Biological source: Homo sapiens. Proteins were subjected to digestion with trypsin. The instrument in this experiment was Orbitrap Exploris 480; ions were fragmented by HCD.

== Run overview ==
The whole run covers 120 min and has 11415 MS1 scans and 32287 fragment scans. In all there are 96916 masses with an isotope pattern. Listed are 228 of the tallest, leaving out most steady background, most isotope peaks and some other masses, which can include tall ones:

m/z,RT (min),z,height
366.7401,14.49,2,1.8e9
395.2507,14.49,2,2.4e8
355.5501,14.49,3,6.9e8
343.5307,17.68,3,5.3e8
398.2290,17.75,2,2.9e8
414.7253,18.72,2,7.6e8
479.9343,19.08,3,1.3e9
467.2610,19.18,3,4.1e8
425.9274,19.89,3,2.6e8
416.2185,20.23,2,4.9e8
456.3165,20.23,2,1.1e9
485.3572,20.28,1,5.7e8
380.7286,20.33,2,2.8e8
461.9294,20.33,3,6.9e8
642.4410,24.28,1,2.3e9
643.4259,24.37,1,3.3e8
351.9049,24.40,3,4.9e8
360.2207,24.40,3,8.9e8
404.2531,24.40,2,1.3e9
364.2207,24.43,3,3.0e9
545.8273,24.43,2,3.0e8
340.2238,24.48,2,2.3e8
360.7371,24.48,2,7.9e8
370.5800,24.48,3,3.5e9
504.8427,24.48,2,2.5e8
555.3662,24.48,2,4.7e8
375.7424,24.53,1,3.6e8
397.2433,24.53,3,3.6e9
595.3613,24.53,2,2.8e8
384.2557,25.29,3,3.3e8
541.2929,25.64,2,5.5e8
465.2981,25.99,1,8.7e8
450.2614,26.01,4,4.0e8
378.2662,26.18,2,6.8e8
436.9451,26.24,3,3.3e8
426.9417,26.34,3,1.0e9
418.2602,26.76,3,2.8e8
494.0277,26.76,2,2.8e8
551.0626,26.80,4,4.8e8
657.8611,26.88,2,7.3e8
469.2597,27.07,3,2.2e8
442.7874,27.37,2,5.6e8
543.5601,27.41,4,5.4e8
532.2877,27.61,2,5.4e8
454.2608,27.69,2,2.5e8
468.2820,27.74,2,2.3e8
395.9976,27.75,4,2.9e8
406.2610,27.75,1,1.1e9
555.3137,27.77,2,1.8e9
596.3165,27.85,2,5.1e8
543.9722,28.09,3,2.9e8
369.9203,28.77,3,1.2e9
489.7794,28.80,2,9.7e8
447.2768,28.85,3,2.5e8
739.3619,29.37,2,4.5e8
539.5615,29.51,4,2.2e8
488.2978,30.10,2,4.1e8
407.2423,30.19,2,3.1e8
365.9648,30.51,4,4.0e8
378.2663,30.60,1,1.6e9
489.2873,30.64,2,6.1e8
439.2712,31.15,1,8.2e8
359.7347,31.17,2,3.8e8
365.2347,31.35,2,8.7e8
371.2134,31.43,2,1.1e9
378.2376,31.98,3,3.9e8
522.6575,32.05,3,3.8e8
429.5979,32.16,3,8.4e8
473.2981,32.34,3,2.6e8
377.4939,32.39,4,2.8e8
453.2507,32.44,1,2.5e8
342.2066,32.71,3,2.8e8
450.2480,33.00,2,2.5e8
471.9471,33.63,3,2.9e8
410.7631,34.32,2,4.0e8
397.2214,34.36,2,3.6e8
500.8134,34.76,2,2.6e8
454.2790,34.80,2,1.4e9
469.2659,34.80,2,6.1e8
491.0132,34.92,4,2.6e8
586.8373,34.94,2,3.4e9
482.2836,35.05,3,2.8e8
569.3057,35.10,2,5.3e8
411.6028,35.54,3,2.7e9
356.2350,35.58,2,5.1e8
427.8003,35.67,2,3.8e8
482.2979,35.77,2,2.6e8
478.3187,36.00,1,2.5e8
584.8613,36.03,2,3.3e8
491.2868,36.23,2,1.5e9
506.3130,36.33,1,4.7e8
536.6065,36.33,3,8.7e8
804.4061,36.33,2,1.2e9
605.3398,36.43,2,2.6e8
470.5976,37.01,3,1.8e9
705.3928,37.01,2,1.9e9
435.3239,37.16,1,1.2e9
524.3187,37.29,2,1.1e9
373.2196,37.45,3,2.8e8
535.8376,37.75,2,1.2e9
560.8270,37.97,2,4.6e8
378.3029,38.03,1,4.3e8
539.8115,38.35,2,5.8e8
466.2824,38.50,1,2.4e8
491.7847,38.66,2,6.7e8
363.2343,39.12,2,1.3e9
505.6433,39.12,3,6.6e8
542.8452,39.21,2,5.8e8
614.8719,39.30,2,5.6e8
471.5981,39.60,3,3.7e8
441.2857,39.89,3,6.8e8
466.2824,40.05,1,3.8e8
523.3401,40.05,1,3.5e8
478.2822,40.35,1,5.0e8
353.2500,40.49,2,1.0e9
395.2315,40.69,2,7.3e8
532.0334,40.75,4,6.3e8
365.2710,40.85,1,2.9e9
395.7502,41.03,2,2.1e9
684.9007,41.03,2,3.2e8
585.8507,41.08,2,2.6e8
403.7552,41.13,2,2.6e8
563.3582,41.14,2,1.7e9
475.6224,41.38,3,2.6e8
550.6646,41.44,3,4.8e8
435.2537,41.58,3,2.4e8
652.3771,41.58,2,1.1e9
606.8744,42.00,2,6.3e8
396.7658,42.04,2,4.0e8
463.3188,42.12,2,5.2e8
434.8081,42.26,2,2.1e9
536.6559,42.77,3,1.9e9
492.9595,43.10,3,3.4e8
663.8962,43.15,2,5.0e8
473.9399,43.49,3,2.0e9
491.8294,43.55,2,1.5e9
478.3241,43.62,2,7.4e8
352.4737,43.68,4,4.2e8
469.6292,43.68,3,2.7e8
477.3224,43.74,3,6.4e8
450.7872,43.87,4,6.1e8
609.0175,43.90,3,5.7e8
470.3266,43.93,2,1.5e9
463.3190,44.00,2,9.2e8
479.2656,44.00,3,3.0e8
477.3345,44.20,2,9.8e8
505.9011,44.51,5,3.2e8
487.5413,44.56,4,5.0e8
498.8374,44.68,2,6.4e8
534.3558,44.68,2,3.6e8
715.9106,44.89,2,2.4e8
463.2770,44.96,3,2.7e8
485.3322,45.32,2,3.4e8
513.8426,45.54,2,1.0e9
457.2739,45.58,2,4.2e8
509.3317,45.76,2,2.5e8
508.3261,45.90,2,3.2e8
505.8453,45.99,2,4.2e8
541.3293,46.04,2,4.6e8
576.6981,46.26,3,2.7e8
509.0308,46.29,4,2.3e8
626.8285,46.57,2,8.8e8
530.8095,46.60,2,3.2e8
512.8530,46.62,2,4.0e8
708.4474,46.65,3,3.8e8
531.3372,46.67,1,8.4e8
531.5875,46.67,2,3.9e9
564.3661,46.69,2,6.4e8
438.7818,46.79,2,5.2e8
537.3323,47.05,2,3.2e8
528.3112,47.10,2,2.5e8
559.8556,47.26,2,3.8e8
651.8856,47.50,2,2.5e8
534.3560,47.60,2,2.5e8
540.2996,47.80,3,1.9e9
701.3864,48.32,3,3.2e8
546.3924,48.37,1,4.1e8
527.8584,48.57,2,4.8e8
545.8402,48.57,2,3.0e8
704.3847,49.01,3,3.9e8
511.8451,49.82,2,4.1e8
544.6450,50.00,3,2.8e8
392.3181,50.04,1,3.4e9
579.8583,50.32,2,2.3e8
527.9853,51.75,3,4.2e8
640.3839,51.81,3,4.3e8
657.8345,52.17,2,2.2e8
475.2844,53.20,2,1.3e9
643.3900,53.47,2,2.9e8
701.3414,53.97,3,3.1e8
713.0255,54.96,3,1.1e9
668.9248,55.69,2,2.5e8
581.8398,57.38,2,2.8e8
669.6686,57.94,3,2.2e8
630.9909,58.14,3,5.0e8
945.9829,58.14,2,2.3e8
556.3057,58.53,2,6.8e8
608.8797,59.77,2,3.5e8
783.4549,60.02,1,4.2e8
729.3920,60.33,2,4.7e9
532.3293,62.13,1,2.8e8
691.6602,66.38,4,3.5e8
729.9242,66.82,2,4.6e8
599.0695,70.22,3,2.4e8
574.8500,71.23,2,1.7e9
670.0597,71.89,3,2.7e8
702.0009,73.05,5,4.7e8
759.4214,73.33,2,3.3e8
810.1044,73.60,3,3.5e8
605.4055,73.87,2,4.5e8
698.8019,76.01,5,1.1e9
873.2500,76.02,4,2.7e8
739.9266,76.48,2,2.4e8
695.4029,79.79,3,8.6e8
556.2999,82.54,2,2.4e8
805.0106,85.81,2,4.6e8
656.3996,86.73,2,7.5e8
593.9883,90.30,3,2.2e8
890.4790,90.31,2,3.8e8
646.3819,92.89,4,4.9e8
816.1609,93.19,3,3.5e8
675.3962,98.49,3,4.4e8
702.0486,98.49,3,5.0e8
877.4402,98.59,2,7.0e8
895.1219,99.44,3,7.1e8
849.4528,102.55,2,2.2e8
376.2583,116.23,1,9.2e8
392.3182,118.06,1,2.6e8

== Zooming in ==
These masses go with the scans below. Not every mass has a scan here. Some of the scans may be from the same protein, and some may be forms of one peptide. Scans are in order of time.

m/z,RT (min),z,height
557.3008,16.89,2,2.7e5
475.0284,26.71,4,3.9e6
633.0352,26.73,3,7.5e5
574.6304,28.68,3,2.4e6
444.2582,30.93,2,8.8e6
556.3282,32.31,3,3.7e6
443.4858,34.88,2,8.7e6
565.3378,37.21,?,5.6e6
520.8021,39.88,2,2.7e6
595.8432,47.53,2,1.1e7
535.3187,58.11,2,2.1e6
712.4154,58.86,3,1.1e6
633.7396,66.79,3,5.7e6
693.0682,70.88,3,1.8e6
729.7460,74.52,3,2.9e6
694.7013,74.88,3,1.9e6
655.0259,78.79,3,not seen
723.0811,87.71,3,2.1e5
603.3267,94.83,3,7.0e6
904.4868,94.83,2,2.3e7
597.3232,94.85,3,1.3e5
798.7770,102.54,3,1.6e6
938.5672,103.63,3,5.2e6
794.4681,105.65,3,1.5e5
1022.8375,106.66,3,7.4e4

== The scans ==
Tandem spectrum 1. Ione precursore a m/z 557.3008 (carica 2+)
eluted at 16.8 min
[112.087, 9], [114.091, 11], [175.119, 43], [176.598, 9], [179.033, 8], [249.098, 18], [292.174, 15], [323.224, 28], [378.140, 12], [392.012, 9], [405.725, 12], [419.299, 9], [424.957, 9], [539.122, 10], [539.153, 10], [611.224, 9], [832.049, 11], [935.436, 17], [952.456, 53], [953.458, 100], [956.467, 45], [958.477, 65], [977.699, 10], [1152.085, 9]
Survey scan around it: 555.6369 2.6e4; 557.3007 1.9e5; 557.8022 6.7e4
Shortlist: no reliable match

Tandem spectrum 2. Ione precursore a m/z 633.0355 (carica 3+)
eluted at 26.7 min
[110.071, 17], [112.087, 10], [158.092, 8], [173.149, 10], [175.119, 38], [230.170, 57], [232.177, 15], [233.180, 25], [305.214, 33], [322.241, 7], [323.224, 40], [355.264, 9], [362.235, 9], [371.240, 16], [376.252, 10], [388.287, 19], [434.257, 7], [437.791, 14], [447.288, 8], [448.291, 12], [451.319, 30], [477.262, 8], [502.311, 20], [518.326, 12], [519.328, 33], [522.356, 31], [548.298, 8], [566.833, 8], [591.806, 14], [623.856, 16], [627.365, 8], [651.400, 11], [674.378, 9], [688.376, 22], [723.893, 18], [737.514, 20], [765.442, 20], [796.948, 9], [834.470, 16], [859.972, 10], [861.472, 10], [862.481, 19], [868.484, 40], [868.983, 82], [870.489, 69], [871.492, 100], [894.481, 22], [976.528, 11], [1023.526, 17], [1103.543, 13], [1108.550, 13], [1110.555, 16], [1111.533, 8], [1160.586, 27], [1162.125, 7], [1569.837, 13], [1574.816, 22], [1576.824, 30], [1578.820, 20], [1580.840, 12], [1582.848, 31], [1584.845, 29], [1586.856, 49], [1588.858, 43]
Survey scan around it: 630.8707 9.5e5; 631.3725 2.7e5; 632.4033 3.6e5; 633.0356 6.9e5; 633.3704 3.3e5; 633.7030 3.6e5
Shortlist: {"(tmtpro)-K(tmtpro)HEENEAK(tmtpro)": 0.99}
Annotated peaks:
  110.07 immonium H
  305.21 intact tag
  437.79 b2++
  451.32 y1
  502.31 b3++
  522.36 y2
  566.83 b4++
  623.86 b5++
  627.37 prec-NH3+++
  651.40 y3
  688.38 b6++
  723.89 b7++
  737.51 b1
  765.44 y4
  894.48 y5
  1023.53 y6
  1160.59 y7

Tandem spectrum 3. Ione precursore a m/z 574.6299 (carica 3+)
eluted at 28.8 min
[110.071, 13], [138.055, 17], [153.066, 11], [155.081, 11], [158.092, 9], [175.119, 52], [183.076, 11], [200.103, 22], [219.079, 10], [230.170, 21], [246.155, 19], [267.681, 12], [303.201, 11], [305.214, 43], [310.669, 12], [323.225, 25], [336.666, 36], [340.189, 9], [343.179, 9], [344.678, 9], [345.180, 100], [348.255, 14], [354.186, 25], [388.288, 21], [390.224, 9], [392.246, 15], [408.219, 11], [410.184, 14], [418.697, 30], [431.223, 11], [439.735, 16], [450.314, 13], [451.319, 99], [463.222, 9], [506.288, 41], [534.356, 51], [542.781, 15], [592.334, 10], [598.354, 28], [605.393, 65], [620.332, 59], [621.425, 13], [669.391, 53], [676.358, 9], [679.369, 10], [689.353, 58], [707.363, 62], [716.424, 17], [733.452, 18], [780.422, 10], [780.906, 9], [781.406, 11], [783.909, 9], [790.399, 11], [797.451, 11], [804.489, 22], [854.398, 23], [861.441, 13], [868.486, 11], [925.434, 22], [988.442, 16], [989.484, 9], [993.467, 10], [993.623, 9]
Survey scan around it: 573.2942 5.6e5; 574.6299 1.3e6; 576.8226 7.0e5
Shortlist: {"(tmtpro)-SNNSM(ox)AQAM(ox)K(tmtpro)": 0.99}
Annotated peaks:
  305.21 intact tag
  392.25 b1
  451.32 y1
  506.29 b2
  534.36 y2-CH4SO
  592.33 a3
  598.35 y2
  605.39 y3-CH4SO
  620.33 b3
  669.39 y3
  679.37 a4
  689.35 b4-H2O
  707.36 b4
  733.45 y4-CH4SO
  780.42 y4-NH3
  790.40 b5-CH4SO
  797.45 y4
  804.49 y5-CH4SO
  854.40 b5
  861.44 prec++
  868.49 y5
  925.43 b6

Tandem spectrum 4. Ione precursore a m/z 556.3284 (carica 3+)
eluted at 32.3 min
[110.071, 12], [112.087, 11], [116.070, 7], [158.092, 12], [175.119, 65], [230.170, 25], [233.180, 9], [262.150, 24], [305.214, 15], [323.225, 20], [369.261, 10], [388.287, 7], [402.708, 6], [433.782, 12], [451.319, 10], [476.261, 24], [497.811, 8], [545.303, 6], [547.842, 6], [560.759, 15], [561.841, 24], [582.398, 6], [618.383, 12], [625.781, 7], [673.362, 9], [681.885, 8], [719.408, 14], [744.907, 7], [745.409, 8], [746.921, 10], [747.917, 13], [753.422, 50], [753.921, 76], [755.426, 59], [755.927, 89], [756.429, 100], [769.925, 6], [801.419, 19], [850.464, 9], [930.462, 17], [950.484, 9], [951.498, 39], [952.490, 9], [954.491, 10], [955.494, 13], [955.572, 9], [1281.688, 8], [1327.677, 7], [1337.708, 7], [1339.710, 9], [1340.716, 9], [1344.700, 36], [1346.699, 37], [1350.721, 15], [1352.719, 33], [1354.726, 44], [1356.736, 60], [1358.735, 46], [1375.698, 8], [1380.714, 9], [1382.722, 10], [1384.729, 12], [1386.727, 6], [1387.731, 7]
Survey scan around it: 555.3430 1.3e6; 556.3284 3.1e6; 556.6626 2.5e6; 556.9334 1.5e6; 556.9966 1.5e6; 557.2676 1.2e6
Shortlist: {"(tmtpro)-K(tmtpro)EQQLQER": 0.99}
Annotated peaks:
  112.09 immonium R-NH3
  158.09 y1-NH3
  175.12 y1
  305.21 intact tag
  369.26 b1++
  433.78 b2++
  497.81 b3++
  545.30 y4
  561.84 b4++
  618.38 b5++
  673.36 y5
  801.42 y6
  930.46 y7

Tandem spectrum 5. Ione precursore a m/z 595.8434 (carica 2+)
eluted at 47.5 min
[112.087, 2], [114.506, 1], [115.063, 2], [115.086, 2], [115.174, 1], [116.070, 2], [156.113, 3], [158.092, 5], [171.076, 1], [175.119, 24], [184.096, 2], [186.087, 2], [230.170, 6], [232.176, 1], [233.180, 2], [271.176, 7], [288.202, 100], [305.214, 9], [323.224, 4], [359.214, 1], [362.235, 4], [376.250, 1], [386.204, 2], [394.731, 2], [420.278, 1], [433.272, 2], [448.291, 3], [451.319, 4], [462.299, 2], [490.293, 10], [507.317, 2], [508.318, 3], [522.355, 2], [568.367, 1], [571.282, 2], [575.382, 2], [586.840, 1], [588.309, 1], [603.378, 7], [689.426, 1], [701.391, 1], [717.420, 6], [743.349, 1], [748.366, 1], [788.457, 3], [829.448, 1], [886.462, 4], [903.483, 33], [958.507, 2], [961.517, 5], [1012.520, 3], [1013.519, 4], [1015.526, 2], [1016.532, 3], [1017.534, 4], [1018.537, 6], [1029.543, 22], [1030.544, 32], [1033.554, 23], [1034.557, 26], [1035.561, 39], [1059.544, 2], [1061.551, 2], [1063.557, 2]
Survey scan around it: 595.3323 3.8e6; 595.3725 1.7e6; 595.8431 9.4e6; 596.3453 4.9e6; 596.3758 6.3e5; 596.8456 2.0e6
Shortlist: {"(tmtpro)-ANLNADLR": 0.75}
Annotated peaks:
  112.09 immonium R-NH3
  158.09 y1-NH3
  175.12 y1
  186.09 int. NA
  271.18 y2-NH3
  288.20 y2
  305.21 intact tag
  376.25 b1
  386.20 y3-NH3
  462.30 a2
  490.29 b2
  571.28 y5-NH3
  575.38 a3
  586.84 prec-H2O++
  588.31 y5
  603.38 b3
  689.43 a4
  701.39 y6
  717.42 b4
  788.46 b5
  886.46 b6-NH3
  903.48 b6

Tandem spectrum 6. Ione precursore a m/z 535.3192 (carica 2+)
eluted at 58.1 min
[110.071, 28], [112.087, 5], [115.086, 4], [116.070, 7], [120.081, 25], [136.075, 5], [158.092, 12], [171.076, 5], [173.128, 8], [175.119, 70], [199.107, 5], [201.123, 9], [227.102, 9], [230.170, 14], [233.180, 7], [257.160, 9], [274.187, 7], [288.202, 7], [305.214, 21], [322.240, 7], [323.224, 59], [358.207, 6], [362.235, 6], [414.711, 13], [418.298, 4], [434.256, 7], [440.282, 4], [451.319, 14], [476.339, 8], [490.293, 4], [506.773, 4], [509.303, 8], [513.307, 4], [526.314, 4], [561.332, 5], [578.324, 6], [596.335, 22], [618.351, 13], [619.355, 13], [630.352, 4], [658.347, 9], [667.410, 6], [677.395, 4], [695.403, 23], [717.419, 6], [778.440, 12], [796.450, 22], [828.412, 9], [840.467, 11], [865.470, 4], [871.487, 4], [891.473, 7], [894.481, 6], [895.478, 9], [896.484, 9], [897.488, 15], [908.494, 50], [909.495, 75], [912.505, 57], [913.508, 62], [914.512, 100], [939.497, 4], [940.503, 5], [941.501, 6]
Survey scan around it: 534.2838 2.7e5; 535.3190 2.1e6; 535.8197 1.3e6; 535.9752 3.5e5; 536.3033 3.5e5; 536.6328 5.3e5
Shortlist: {"(tmtpro)-GFSVTVR": 0.99}
Annotated peaks:
  112.09 immonium R-NH3
  120.08 immonium F
  158.09 y1-NH3
  175.12 y1
  257.16 y2-NH3
  274.19 y2
  305.21 intact tag
  358.21 y3-NH3
  362.24 b1
  509.30 b2
  526.31 prec-H2O++
  561.33 y5
  578.32 b3-H2O
  596.34 b3
  667.41 a4
  677.40 b4-H2O
  695.40 b4
  778.44 b5-H2O
  796.45 b5

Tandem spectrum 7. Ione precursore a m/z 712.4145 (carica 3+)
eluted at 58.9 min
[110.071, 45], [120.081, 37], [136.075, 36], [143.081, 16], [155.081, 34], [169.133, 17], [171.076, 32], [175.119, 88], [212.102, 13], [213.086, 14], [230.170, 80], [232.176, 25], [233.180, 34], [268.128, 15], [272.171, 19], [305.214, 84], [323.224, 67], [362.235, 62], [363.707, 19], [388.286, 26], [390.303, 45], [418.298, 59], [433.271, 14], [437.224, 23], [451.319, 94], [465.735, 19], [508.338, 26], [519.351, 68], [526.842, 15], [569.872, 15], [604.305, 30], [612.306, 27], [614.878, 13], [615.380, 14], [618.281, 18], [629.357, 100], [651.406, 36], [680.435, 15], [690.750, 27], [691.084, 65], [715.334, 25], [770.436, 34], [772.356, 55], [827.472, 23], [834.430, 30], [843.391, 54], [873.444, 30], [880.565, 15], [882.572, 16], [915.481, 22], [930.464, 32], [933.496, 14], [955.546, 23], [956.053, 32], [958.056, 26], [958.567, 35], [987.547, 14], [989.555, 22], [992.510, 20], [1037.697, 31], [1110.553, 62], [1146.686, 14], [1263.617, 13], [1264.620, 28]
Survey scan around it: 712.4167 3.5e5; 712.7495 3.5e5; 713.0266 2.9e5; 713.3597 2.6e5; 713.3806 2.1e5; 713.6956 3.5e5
Shortlist: {"(tmtpro)-IM(ox)GPN(deam)YTPGK(tmtpro)K(tmtpro)": 0.85, "(tmtpro)-IMGP(ox)N(deam)YTPGK(tmtpro)K(tmtpro)": 0.15}
Annotated peaks under the best match:
  136.08 immonium Y
  305.21 intact tag
  390.30 a1
  418.30 b1
  451.32 y1
  519.35 y4++
  569.87 y5++
  651.41 y6++
  691.08 prec-CH4SO+++
  770.44 b5-CH4SO
  834.43 b5
  933.50 b6-CH4SO
  1037.70 y4

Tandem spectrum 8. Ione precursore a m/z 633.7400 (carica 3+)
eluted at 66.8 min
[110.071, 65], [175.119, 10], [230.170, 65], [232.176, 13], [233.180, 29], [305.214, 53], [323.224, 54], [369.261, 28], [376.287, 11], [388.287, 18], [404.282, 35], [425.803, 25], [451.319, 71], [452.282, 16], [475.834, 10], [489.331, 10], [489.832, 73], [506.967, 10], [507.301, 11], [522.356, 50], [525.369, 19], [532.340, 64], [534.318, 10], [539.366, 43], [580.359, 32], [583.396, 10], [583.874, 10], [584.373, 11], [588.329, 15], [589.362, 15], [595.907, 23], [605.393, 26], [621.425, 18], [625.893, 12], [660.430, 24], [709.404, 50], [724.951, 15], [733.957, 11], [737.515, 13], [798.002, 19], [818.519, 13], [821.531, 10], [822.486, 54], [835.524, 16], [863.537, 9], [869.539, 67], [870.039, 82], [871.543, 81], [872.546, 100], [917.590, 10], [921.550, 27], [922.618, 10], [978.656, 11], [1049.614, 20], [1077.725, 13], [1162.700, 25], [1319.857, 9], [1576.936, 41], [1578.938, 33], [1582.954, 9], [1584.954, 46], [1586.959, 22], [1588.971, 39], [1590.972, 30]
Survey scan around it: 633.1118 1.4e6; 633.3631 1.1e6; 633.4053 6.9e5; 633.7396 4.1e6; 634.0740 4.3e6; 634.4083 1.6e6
Shortlist: {"(tmtpro)-K(tmtpro)IQVLEEK(tmtpro)": 0.99}
Annotated peaks:
  305.21 intact tag
  369.26 b1++
  425.80 b2++
  451.32 y1
  489.83 b3++
  539.37 b4++
  580.36 y2
  595.91 b5++
  660.43 b6++
  709.40 y3
  724.95 b7++
  737.52 b1
  822.49 y4
  921.55 y5
  978.66 b3
  1049.61 y6
  1077.73 b4
  1162.70 y7
  1319.86 b6

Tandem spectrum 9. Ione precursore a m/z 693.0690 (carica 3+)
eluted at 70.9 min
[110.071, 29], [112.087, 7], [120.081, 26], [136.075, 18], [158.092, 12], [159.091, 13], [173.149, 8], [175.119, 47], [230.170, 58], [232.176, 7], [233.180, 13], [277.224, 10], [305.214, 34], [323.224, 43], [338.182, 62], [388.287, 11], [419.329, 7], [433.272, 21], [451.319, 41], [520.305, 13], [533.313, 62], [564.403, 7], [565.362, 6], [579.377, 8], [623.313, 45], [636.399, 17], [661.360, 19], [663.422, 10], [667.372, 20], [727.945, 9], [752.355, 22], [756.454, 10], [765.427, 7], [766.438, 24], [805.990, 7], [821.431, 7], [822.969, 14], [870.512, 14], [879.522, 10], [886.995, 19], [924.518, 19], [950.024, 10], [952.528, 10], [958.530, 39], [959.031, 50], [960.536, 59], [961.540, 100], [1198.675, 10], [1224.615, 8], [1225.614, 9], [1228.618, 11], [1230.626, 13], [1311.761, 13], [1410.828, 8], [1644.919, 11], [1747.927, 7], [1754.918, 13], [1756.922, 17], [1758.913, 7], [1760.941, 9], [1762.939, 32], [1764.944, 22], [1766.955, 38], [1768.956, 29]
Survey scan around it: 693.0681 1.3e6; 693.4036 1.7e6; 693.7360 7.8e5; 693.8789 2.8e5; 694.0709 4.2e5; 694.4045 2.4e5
Shortlist: {"(tmtpro)-QSFVLK(tmtpro)E(me)GVEYR": 0.85}
Annotated peaks:
  112.09 immonium R-NH3
  120.08 immonium F
  136.08 immonium Y
  158.09 y1-NH3
  175.12 y1
  305.21 intact tag
  338.18 y2
  433.27 b1
  520.31 b2
  623.31 y5
  667.37 b3
  727.95 b7++
  756.45 b8++
  766.44 b4
  805.99 b9++
  822.97 y11++
  870.51 b10++
  879.52 b5
  1198.68 y7
  1311.76 y8
  1410.83 y9
  1644.92 y11

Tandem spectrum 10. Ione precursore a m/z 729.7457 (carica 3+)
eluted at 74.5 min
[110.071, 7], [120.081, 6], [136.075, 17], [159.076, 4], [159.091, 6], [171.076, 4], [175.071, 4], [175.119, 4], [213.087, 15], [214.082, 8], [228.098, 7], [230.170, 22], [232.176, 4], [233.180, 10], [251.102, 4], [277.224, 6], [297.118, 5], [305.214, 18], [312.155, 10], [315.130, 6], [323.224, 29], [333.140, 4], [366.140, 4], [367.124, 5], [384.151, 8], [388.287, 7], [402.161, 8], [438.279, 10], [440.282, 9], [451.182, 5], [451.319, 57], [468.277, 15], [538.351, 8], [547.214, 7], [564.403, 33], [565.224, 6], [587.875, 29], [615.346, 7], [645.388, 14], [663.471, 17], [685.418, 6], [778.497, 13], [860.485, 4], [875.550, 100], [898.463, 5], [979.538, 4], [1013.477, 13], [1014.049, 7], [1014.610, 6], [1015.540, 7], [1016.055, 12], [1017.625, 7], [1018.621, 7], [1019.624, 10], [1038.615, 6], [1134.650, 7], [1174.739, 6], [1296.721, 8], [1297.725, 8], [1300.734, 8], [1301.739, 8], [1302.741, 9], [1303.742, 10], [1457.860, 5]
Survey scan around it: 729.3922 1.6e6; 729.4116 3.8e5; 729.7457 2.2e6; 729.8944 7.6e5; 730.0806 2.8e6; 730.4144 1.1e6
Shortlist: {"(tmtpro)-YFDPAN(deam)GK(tmtpro)FSK(tmtpro)": 0.99}
Annotated peaks:
  120.08 immonium F
  136.08 immonium Y
  305.21 intact tag
  440.28 a1
  451.32 y1
  468.28 b1
  538.35 y2
  587.88 y5++
  615.35 b2
  645.39 y6++
  685.42 y3
  860.49 y10++
  898.46 b5
  1174.74 y5
  1457.86 y8

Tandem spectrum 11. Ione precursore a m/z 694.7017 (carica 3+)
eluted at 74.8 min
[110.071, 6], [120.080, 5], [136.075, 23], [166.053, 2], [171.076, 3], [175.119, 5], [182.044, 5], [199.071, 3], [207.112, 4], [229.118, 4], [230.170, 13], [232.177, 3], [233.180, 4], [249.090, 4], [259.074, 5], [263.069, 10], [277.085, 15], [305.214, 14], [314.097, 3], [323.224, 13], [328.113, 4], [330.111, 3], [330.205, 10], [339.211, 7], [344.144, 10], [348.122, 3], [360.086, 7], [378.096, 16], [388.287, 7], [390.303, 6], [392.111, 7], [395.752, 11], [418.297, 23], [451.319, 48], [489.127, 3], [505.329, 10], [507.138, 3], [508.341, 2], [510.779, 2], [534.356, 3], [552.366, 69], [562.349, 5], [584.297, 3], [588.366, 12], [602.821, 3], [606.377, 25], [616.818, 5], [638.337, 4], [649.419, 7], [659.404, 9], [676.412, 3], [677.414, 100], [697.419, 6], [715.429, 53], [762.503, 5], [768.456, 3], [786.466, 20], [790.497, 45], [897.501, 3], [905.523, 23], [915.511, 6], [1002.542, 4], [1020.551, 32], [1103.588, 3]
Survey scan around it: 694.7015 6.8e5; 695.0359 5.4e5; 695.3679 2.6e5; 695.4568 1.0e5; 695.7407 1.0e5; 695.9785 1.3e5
Shortlist: {"(tmtpro)-ISTAIDDM(ox)EAYTK(tmtpro)": 0.99}
Annotated peaks:
  136.08 immonium Y
  229.12 int. ID
  249.09 int. M(ox)E-CO
  259.07 int. M(ox)E-H2O
  263.07 int. DM(ox)
  277.09 int. M(ox)E
  305.21 intact tag
  330.11 int. M(ox)EA-H2O
  344.14 int. IDD
  348.12 int. M(ox)EA
  378.10 int. DDM(ox)
  390.30 a1
  392.11 int. DM(ox)E
  418.30 b1
  451.32 y1
  505.33 b2
  507.14 int. DDM(ox)E
  534.36 y2-H2O
  552.37 y2
  588.37 b3-H2O
  606.38 b3
  649.42 a4
  659.40 b4-H2O
  677.41 b4
  697.42 y3-H2O
  715.43 y3
  762.50 a5
  768.46 y4-H2O
  786.47 y4
  790.50 b5
  897.50 y5-H2O
  905.52 b6
  915.51 y5
  1002.54 b7-H2O
  1020.55 b7
  1103.59 b8-CH4SO

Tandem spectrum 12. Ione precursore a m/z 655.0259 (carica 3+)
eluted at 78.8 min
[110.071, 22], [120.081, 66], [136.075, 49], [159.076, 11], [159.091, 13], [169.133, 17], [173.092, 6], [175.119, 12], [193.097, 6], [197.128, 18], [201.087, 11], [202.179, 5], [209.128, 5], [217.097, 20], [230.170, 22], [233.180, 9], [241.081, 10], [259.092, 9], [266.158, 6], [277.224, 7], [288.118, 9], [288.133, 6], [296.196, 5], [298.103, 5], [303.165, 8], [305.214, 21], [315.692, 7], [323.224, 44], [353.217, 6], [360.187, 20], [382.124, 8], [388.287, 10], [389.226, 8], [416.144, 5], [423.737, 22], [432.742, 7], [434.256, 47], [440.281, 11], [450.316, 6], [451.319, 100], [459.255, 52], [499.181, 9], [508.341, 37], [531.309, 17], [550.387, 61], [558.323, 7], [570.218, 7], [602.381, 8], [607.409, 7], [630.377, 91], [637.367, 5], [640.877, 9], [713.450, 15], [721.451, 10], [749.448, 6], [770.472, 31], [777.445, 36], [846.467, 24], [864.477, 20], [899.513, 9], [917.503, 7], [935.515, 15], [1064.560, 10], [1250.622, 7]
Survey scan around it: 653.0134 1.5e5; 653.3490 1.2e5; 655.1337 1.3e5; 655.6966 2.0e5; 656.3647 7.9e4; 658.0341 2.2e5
Shortlist: {"(tmtpro)-EPVFSAEEGYVK(tmtpro)": 0.99}
Annotated peaks:
  120.08 immonium F
  136.08 immonium Y
  159.08 int. SA
  169.13 int. PV-CO
  173.09 int. AE-CO
  197.13 int. PV
  201.09 int. AE
  241.08 int. EE-H2O
  259.09 int. EE
  288.12 int. SAE
  305.21 intact tag
  434.26 b1
  451.32 y1
  531.31 b2
  550.39 y2
  602.38 a3
  630.38 b3
  713.45 y3
  749.45 a4
  770.47 y4
  777.45 b4
  846.47 b5-H2O
  864.48 b5
  899.51 y5
  917.50 b6-H2O
  935.52 b6
  1064.56 b7
  1250.62 b9

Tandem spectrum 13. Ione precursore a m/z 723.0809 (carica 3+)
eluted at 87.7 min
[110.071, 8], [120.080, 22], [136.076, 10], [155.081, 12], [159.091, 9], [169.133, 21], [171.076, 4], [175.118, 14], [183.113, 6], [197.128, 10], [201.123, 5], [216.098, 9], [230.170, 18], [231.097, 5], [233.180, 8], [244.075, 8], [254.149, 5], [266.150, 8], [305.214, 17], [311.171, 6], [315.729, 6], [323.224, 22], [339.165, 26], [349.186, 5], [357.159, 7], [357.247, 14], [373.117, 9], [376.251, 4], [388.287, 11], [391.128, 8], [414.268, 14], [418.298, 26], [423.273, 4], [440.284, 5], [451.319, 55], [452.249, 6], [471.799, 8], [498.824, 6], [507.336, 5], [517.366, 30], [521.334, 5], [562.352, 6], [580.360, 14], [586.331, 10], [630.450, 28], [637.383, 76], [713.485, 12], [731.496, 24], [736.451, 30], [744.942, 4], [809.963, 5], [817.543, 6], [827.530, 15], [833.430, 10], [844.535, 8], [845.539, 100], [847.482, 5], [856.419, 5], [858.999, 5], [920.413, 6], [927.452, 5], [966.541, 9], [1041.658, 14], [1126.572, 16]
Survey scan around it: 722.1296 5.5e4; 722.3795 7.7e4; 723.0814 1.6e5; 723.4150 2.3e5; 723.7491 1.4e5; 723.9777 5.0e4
Shortlist: {"(tmtpro)-IVLTNPVC(cam)TEVGEK(tmtpro)": 0.99}
Annotated peaks:
  169.13 int. PV-CO
  197.13 int. PV
  216.10 int. TN
  231.10 int. TE
  305.21 intact tag
  311.17 int. NPV
  357.16 int. PVC(cam)
  373.12 int. C(cam)TE-H2O
  391.13 int. C(cam)TE
  418.30 b1
  451.32 y1
  517.37 b2
  562.35 y2-H2O
  580.36 y2
  630.45 b3
  637.38 y3
  713.49 b4-H2O
  731.50 b4
  736.45 y4
  817.54 a5
  827.53 b5-H2O
  845.54 b5
  847.48 y5-H2O
  966.54 y6
  1041.66 b7
  1126.57 y7

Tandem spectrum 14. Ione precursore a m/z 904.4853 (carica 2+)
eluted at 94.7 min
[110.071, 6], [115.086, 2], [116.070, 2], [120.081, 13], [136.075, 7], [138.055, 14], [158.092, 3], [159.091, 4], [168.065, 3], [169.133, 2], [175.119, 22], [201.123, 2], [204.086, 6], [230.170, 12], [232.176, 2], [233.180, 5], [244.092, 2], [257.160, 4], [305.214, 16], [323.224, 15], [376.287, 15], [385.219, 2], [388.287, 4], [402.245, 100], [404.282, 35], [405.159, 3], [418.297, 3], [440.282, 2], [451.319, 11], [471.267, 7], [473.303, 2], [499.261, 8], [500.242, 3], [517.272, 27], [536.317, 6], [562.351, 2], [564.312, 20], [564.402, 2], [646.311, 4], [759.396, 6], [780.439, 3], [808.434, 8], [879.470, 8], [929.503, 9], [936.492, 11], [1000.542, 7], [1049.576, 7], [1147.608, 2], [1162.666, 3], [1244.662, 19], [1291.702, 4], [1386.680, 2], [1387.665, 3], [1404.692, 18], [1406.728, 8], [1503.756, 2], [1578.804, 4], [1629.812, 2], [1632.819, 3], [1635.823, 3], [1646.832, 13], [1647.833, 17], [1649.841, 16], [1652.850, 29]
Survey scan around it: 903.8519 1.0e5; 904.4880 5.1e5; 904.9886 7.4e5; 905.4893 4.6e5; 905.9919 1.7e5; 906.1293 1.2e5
Shortlist: {"(tmtpro)-VC(cam)PFAGILEN(deam)GAVR": 0.99}
Annotated peaks:
  120.08 immonium F
  158.09 y1-NH3
  175.12 y1
  244.09 int. N(deam)GA
  257.16 y2-NH3
  305.21 intact tag
  376.29 a1
  385.22 y4-NH3
  402.25 y4
  404.28 b1
  405.16 int. C(cam)PF
  500.24 y5-NH3
  517.27 y5
  536.32 a2
  564.31 b2
  646.31 y6
  759.40 y7
  780.44 a4
  808.43 b4
  879.47 b5
  929.50 y9
  936.49 b6
  1000.54 y10
  1049.58 b7
  1147.61 y11
  1162.67 b8
  1244.66 y12
  1291.70 b9
  1386.68 y13-H2O
  1387.67 y13-NH3
  1404.69 y13
  1406.73 b10

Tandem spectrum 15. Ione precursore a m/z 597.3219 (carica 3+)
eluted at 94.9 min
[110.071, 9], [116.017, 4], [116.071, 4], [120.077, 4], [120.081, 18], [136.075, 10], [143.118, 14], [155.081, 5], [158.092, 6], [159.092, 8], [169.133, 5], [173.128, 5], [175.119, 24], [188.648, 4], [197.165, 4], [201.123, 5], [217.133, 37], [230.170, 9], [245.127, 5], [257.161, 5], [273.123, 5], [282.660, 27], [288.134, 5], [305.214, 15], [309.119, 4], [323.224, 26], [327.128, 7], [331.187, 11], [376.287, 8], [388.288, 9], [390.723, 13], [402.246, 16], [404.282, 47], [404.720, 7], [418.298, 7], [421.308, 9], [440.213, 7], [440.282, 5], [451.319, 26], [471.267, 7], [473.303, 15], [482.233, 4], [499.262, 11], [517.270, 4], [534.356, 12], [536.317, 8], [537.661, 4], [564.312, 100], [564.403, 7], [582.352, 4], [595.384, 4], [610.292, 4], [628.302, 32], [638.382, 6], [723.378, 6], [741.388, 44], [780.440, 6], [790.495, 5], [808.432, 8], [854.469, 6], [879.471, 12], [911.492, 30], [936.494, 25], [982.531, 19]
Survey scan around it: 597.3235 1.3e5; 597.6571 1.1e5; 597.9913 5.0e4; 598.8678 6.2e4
Compared with scan 14, the neutral mass is about 18.01 Da lighter. Shared peaks include that scan's b1, b2, b4, b5, b6, y1 and y4. Shifted by that mass: scan 14's y5 to 499.26, y6 to 628.30, y7 to 741.39, y9 to 911.49, y10 to 982.53.
Shortlist: {"(tmtpro)-VC(cam)PFAGILEN(-nh3)GAVR": 0.75}
Annotated peaks:
  120.08 immonium F
  158.09 y1-NH3
  175.12 y1
  217.13 int. PF-CO
  245.13 int. PF
  257.16 y2-NH3
  305.21 intact tag
  376.29 a1
  402.25 y4
  404.28 b1
  482.23 y5-NH3
  499.26 y5
  536.32 a2
  564.31 b2
  610.29 y6-H2O
  628.30 y6
  723.38 y7-H2O
  741.39 y7
  780.44 a4
  808.43 b4
  854.47 y8
  879.47 b5
  911.49 y9
  936.49 b6
  982.53 y10

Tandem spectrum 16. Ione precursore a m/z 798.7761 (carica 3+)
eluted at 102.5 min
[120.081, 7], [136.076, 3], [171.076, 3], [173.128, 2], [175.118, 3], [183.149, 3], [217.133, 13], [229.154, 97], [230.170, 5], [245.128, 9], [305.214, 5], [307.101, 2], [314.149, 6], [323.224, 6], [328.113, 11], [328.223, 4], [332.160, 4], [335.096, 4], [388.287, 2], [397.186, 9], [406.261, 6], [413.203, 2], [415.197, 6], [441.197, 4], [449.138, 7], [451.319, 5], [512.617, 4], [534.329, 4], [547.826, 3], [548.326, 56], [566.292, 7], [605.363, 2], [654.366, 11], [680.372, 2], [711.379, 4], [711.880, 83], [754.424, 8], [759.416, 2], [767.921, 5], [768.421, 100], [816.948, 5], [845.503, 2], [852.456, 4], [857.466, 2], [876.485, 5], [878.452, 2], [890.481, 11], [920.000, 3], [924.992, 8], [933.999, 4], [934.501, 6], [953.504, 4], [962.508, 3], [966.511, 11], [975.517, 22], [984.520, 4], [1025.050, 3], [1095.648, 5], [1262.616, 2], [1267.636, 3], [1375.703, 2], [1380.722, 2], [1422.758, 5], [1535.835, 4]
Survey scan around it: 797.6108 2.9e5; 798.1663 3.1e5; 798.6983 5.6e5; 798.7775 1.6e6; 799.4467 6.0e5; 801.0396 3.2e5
Shortlist: {"(tmtpro)-TC(cam)PK(tmtpro)PDDLPFSTVVPL": 0.99}
Annotated peaks:
  120.08 immonium F
  217.13 int. PF-CO
  229.15 y2
  245.13 int. PF
  305.21 intact tag
  314.15 int. PFS-H2O
  328.11 int. PDD
  328.22 y3
  332.16 int. PFS
  406.26 b1
  441.20 int. PDDL
  548.33 b4++
  566.29 b2
  654.37 b6++
  711.88 b7++
  759.42 b8-H2O++
  768.42 b8++
  816.95 b9++
  857.47 int. PK(tmtpro)PDD
  890.48 b10++
  924.99 b11-H2O++
  934.00 b11++
  934.50 b11++ isotope
  975.52 b12-H2O++
  984.52 b12++
  1025.05 b13-H2O++
  1095.65 b4
  1422.76 b7
  1535.84 b8

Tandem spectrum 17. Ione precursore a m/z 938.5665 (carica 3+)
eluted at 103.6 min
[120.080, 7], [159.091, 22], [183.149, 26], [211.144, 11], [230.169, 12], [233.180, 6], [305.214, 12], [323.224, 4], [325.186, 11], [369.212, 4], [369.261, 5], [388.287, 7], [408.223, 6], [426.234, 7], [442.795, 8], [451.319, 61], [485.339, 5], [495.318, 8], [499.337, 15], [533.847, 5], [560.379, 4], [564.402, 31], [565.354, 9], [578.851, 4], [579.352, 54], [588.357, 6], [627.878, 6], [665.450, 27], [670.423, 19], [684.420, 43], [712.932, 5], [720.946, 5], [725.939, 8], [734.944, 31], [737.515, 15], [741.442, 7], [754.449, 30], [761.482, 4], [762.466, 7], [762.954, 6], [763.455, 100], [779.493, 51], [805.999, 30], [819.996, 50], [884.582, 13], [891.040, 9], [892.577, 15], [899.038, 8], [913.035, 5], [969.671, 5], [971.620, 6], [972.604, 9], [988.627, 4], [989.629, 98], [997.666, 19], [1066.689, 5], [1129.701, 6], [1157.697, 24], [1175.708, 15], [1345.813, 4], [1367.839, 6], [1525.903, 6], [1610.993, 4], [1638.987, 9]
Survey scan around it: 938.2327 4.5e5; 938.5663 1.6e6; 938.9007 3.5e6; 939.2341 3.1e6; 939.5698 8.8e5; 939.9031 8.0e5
Shortlist: {"(tmtpro)-K(tmtpro)FIC(cam)PLTGLWPINTLK(tmtpro)": 0.99}
Annotated peaks:
  120.08 immonium F
  159.09 immonium W
  183.15 int. PL-CO
  211.14 int. PL
  305.21 intact tag
  325.19 int. PIN
  369.21 int. PLTG
  369.26 b1++
  426.23 int. PINT
  442.80 b2++
  451.32 y1
  495.32 y6++
  499.34 b3++
  564.40 y2
  579.35 b4++
  588.36 y7++
  627.88 b5++
  665.45 y3
  684.42 b6++
  725.94 b7-H2O++
  734.94 b7++
  737.52 b1
  754.45 b8-H2O++
  761.48 y4-H2O
  762.47 y4-NH3
  763.46 b8++
  779.49 y4
  820.00 b9++
  884.58 b2
  892.58 y5
  913.04 b10++
  969.67 a3
  971.62 y6-H2O
  972.60 y6-NH3
  989.63 y6
  997.67 b3
  1129.70 a4
  1157.70 b4
  1175.71 y7
  1345.81 y9
  1367.84 b6
  1525.90 b8
  1610.99 a9
  1638.99 b9

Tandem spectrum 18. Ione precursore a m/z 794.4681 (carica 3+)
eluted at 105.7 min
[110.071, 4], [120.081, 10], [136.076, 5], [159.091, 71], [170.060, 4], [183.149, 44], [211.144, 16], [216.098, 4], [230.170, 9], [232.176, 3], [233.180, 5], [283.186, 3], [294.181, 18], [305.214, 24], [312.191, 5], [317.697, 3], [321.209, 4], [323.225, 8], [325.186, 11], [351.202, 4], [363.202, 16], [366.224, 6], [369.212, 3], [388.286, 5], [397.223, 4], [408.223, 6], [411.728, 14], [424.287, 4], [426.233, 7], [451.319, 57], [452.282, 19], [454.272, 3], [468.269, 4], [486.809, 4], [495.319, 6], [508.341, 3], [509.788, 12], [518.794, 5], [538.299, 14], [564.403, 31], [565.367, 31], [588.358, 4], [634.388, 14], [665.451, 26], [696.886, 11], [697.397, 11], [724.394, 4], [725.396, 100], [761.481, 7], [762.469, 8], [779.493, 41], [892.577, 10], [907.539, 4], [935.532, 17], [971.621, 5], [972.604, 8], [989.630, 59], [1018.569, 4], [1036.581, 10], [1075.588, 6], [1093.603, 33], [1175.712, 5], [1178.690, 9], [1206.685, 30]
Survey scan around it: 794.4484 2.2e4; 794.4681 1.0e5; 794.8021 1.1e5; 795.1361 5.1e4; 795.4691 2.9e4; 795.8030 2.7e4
Compared with scan 17, the neutral mass is about 432.30 Da lighter. Shared peaks include that scan's y2, y3, y4, y5, y6, y6++, y7 and y7++. Shifted by that mass: that scan's b2 to 452.28 (b1 here), b3 to 565.37 (b2 here), b4 to 725.40 (b3 here), b6 to 935.53 (b5 here), b8 to 1093.60 (b7 here).
Shortlist: {"(tmtpro)-FIC(cam)PLTGLWPINTLK(tmtpro)": 0.99}
Annotated peaks:
  120.08 immonium F
  159.09 immonium W
  183.15 int. PL-CO
  211.14 int. PL
  216.10 int. NT
  294.18 int. PLT-H2O
  305.21 intact tag
  312.19 int. PLT
  325.19 int. PIN
  369.21 int. PLTG
  397.22 int. LWP
  424.29 a1
  426.23 int. PINT
  451.32 y1
  452.28 b1
  486.81 y6-NH3++
  495.32 y6++
  564.40 y2
  565.37 b2
  588.36 y7++
  665.45 y3
  697.40 a3
  725.40 b3
  761.48 y4-H2O
  762.47 y4-NH3
  779.49 y4
  892.58 y5
  907.54 a5
  935.53 b5
  971.62 y6-H2O
  972.60 y6-NH3
  989.63 y6
  1018.57 b6-H2O
  1036.58 b6
  1075.59 b7-H2O
  1093.60 b7
  1175.71 y7
  1178.69 a8
  1206.69 b8

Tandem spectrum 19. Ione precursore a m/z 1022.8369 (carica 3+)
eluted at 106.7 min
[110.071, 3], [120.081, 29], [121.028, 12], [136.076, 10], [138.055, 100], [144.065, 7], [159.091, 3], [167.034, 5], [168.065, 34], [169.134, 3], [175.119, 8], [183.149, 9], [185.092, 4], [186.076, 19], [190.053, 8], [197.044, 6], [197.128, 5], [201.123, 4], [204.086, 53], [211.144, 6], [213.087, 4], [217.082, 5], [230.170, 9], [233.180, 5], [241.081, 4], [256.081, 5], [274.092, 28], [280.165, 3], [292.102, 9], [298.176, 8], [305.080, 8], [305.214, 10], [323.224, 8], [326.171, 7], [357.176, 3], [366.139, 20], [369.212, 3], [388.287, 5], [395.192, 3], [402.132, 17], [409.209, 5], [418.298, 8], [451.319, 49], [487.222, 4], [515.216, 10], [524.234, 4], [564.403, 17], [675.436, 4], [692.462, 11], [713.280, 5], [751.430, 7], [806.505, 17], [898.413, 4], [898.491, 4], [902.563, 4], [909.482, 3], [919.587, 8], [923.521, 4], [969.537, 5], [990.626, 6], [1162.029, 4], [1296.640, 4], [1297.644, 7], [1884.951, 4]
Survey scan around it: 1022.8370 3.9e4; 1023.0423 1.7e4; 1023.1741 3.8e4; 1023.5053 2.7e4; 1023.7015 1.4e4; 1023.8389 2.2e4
Shortlist: {"(ac)-M(ox)DPLSELQDDLTLDDTSEALNQLK(tmtpro)": 0.90}
Annotated peaks:
  190.05 b1
  241.08 b2-CH4SO
  280.17 int. PLS-H2O
  298.18 int. PLS
  305.08 b2
  305.21 intact tag
  326.17 int. DPL
  357.18 int. LQD
  402.13 b3
  451.32 y1
  487.22 a4
  515.22 b4
  564.40 y2
  675.44 y3-NH3
  692.46 y3
  713.28 b6-H2O
  806.51 y4
  902.56 y5-NH3
  919.59 y5
  990.63 y6

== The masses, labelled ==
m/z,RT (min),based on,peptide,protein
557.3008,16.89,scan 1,no label,-
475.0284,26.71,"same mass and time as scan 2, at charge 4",(tmtpro)-K(tmtpro)HEENEAK(tmtpro),EEA1
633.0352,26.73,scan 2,(tmtpro)-K(tmtpro)HEENEAK(tmtpro),EEA1
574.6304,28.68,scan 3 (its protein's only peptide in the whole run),(tmtpro)-SNNSM(ox)AQAM(ox)K(tmtpro),CHMP2A (rests on one peptide)
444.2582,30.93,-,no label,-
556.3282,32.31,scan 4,(tmtpro)-K(tmtpro)EQQLQER,EEA1
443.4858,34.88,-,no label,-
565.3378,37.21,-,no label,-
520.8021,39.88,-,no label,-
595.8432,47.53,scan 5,(tmtpro)-ANLNADLR (uncertain),-
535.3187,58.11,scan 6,(tmtpro)-GFSVTVR,EEA1
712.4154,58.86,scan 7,(tmtpro)-IM(ox)GPN(deam)YTPGK(tmtpro)K(tmtpro) (site uncertain),EEF2
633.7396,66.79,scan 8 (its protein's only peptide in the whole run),(tmtpro)-K(tmtpro)IQVLEEK(tmtpro),EMILIN2 (rests on one peptide)
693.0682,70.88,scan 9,(tmtpro)-QSFVLK(tmtpro)E(me)GVEYR,ARHGDIA
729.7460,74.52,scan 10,(tmtpro)-YFDPAN(deam)GK(tmtpro)FSK(tmtpro),EEF2
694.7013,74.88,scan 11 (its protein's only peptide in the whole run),(tmtpro)-ISTAIDDM(ox)EAYTK(tmtpro),SAMHD1 (rests on one peptide)
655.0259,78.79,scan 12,(tmtpro)-EPVFSAEEGYVK(tmtpro),EML1
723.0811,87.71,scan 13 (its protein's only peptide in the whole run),(tmtpro)-IVLTNPVC(cam)TEVGEK(tmtpro),EIF2S3B (or a close relative) (rests on one peptide)
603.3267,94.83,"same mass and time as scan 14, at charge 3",(tmtpro)-VC(cam)PFAGILEN(deam)GAVR,APOH
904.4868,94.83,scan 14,(tmtpro)-VC(cam)PFAGILEN(deam)GAVR,APOH
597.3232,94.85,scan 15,(tmtpro)-VC(cam)PFAGILEN(-nh3)GAVR (uncertain),"APOH, if the peptide is right"
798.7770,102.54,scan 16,(tmtpro)-TC(cam)PK(tmtpro)PDDLPFSTVVPL,APOH
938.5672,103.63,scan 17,(tmtpro)-K(tmtpro)FIC(cam)PLTGLWPINTLK(tmtpro),APOH
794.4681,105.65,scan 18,(tmtpro)-FIC(cam)PLTGLWPINTLK(tmtpro),APOH
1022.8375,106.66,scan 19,(ac)-M(ox)DPLSELQDDLTLDDTSEALNQLK(tmtpro),ARHGAP1

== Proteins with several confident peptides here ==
- Scans 2, 4 and 6: 3 peptides of Early endosome antigen 1 (EEA1, Q15075). These scans cover residues 1094-1101, 1231-1238 and 1364-1370 of its 1411 residues.
- Scans 7 and 10: 2 peptides of Elongation factor 2 (EEF2, P13639). These scans cover residues 265-275 and 429-439 of its 858 residues.
- Scans 14, 16, 17 and 18: 4 peptides of Beta-2-glycoprotein 1 (APOH, P02749). These scans cover residues 22-37, 63-78 and 83-96 of its 345 residues. Scan 15 may belong here too.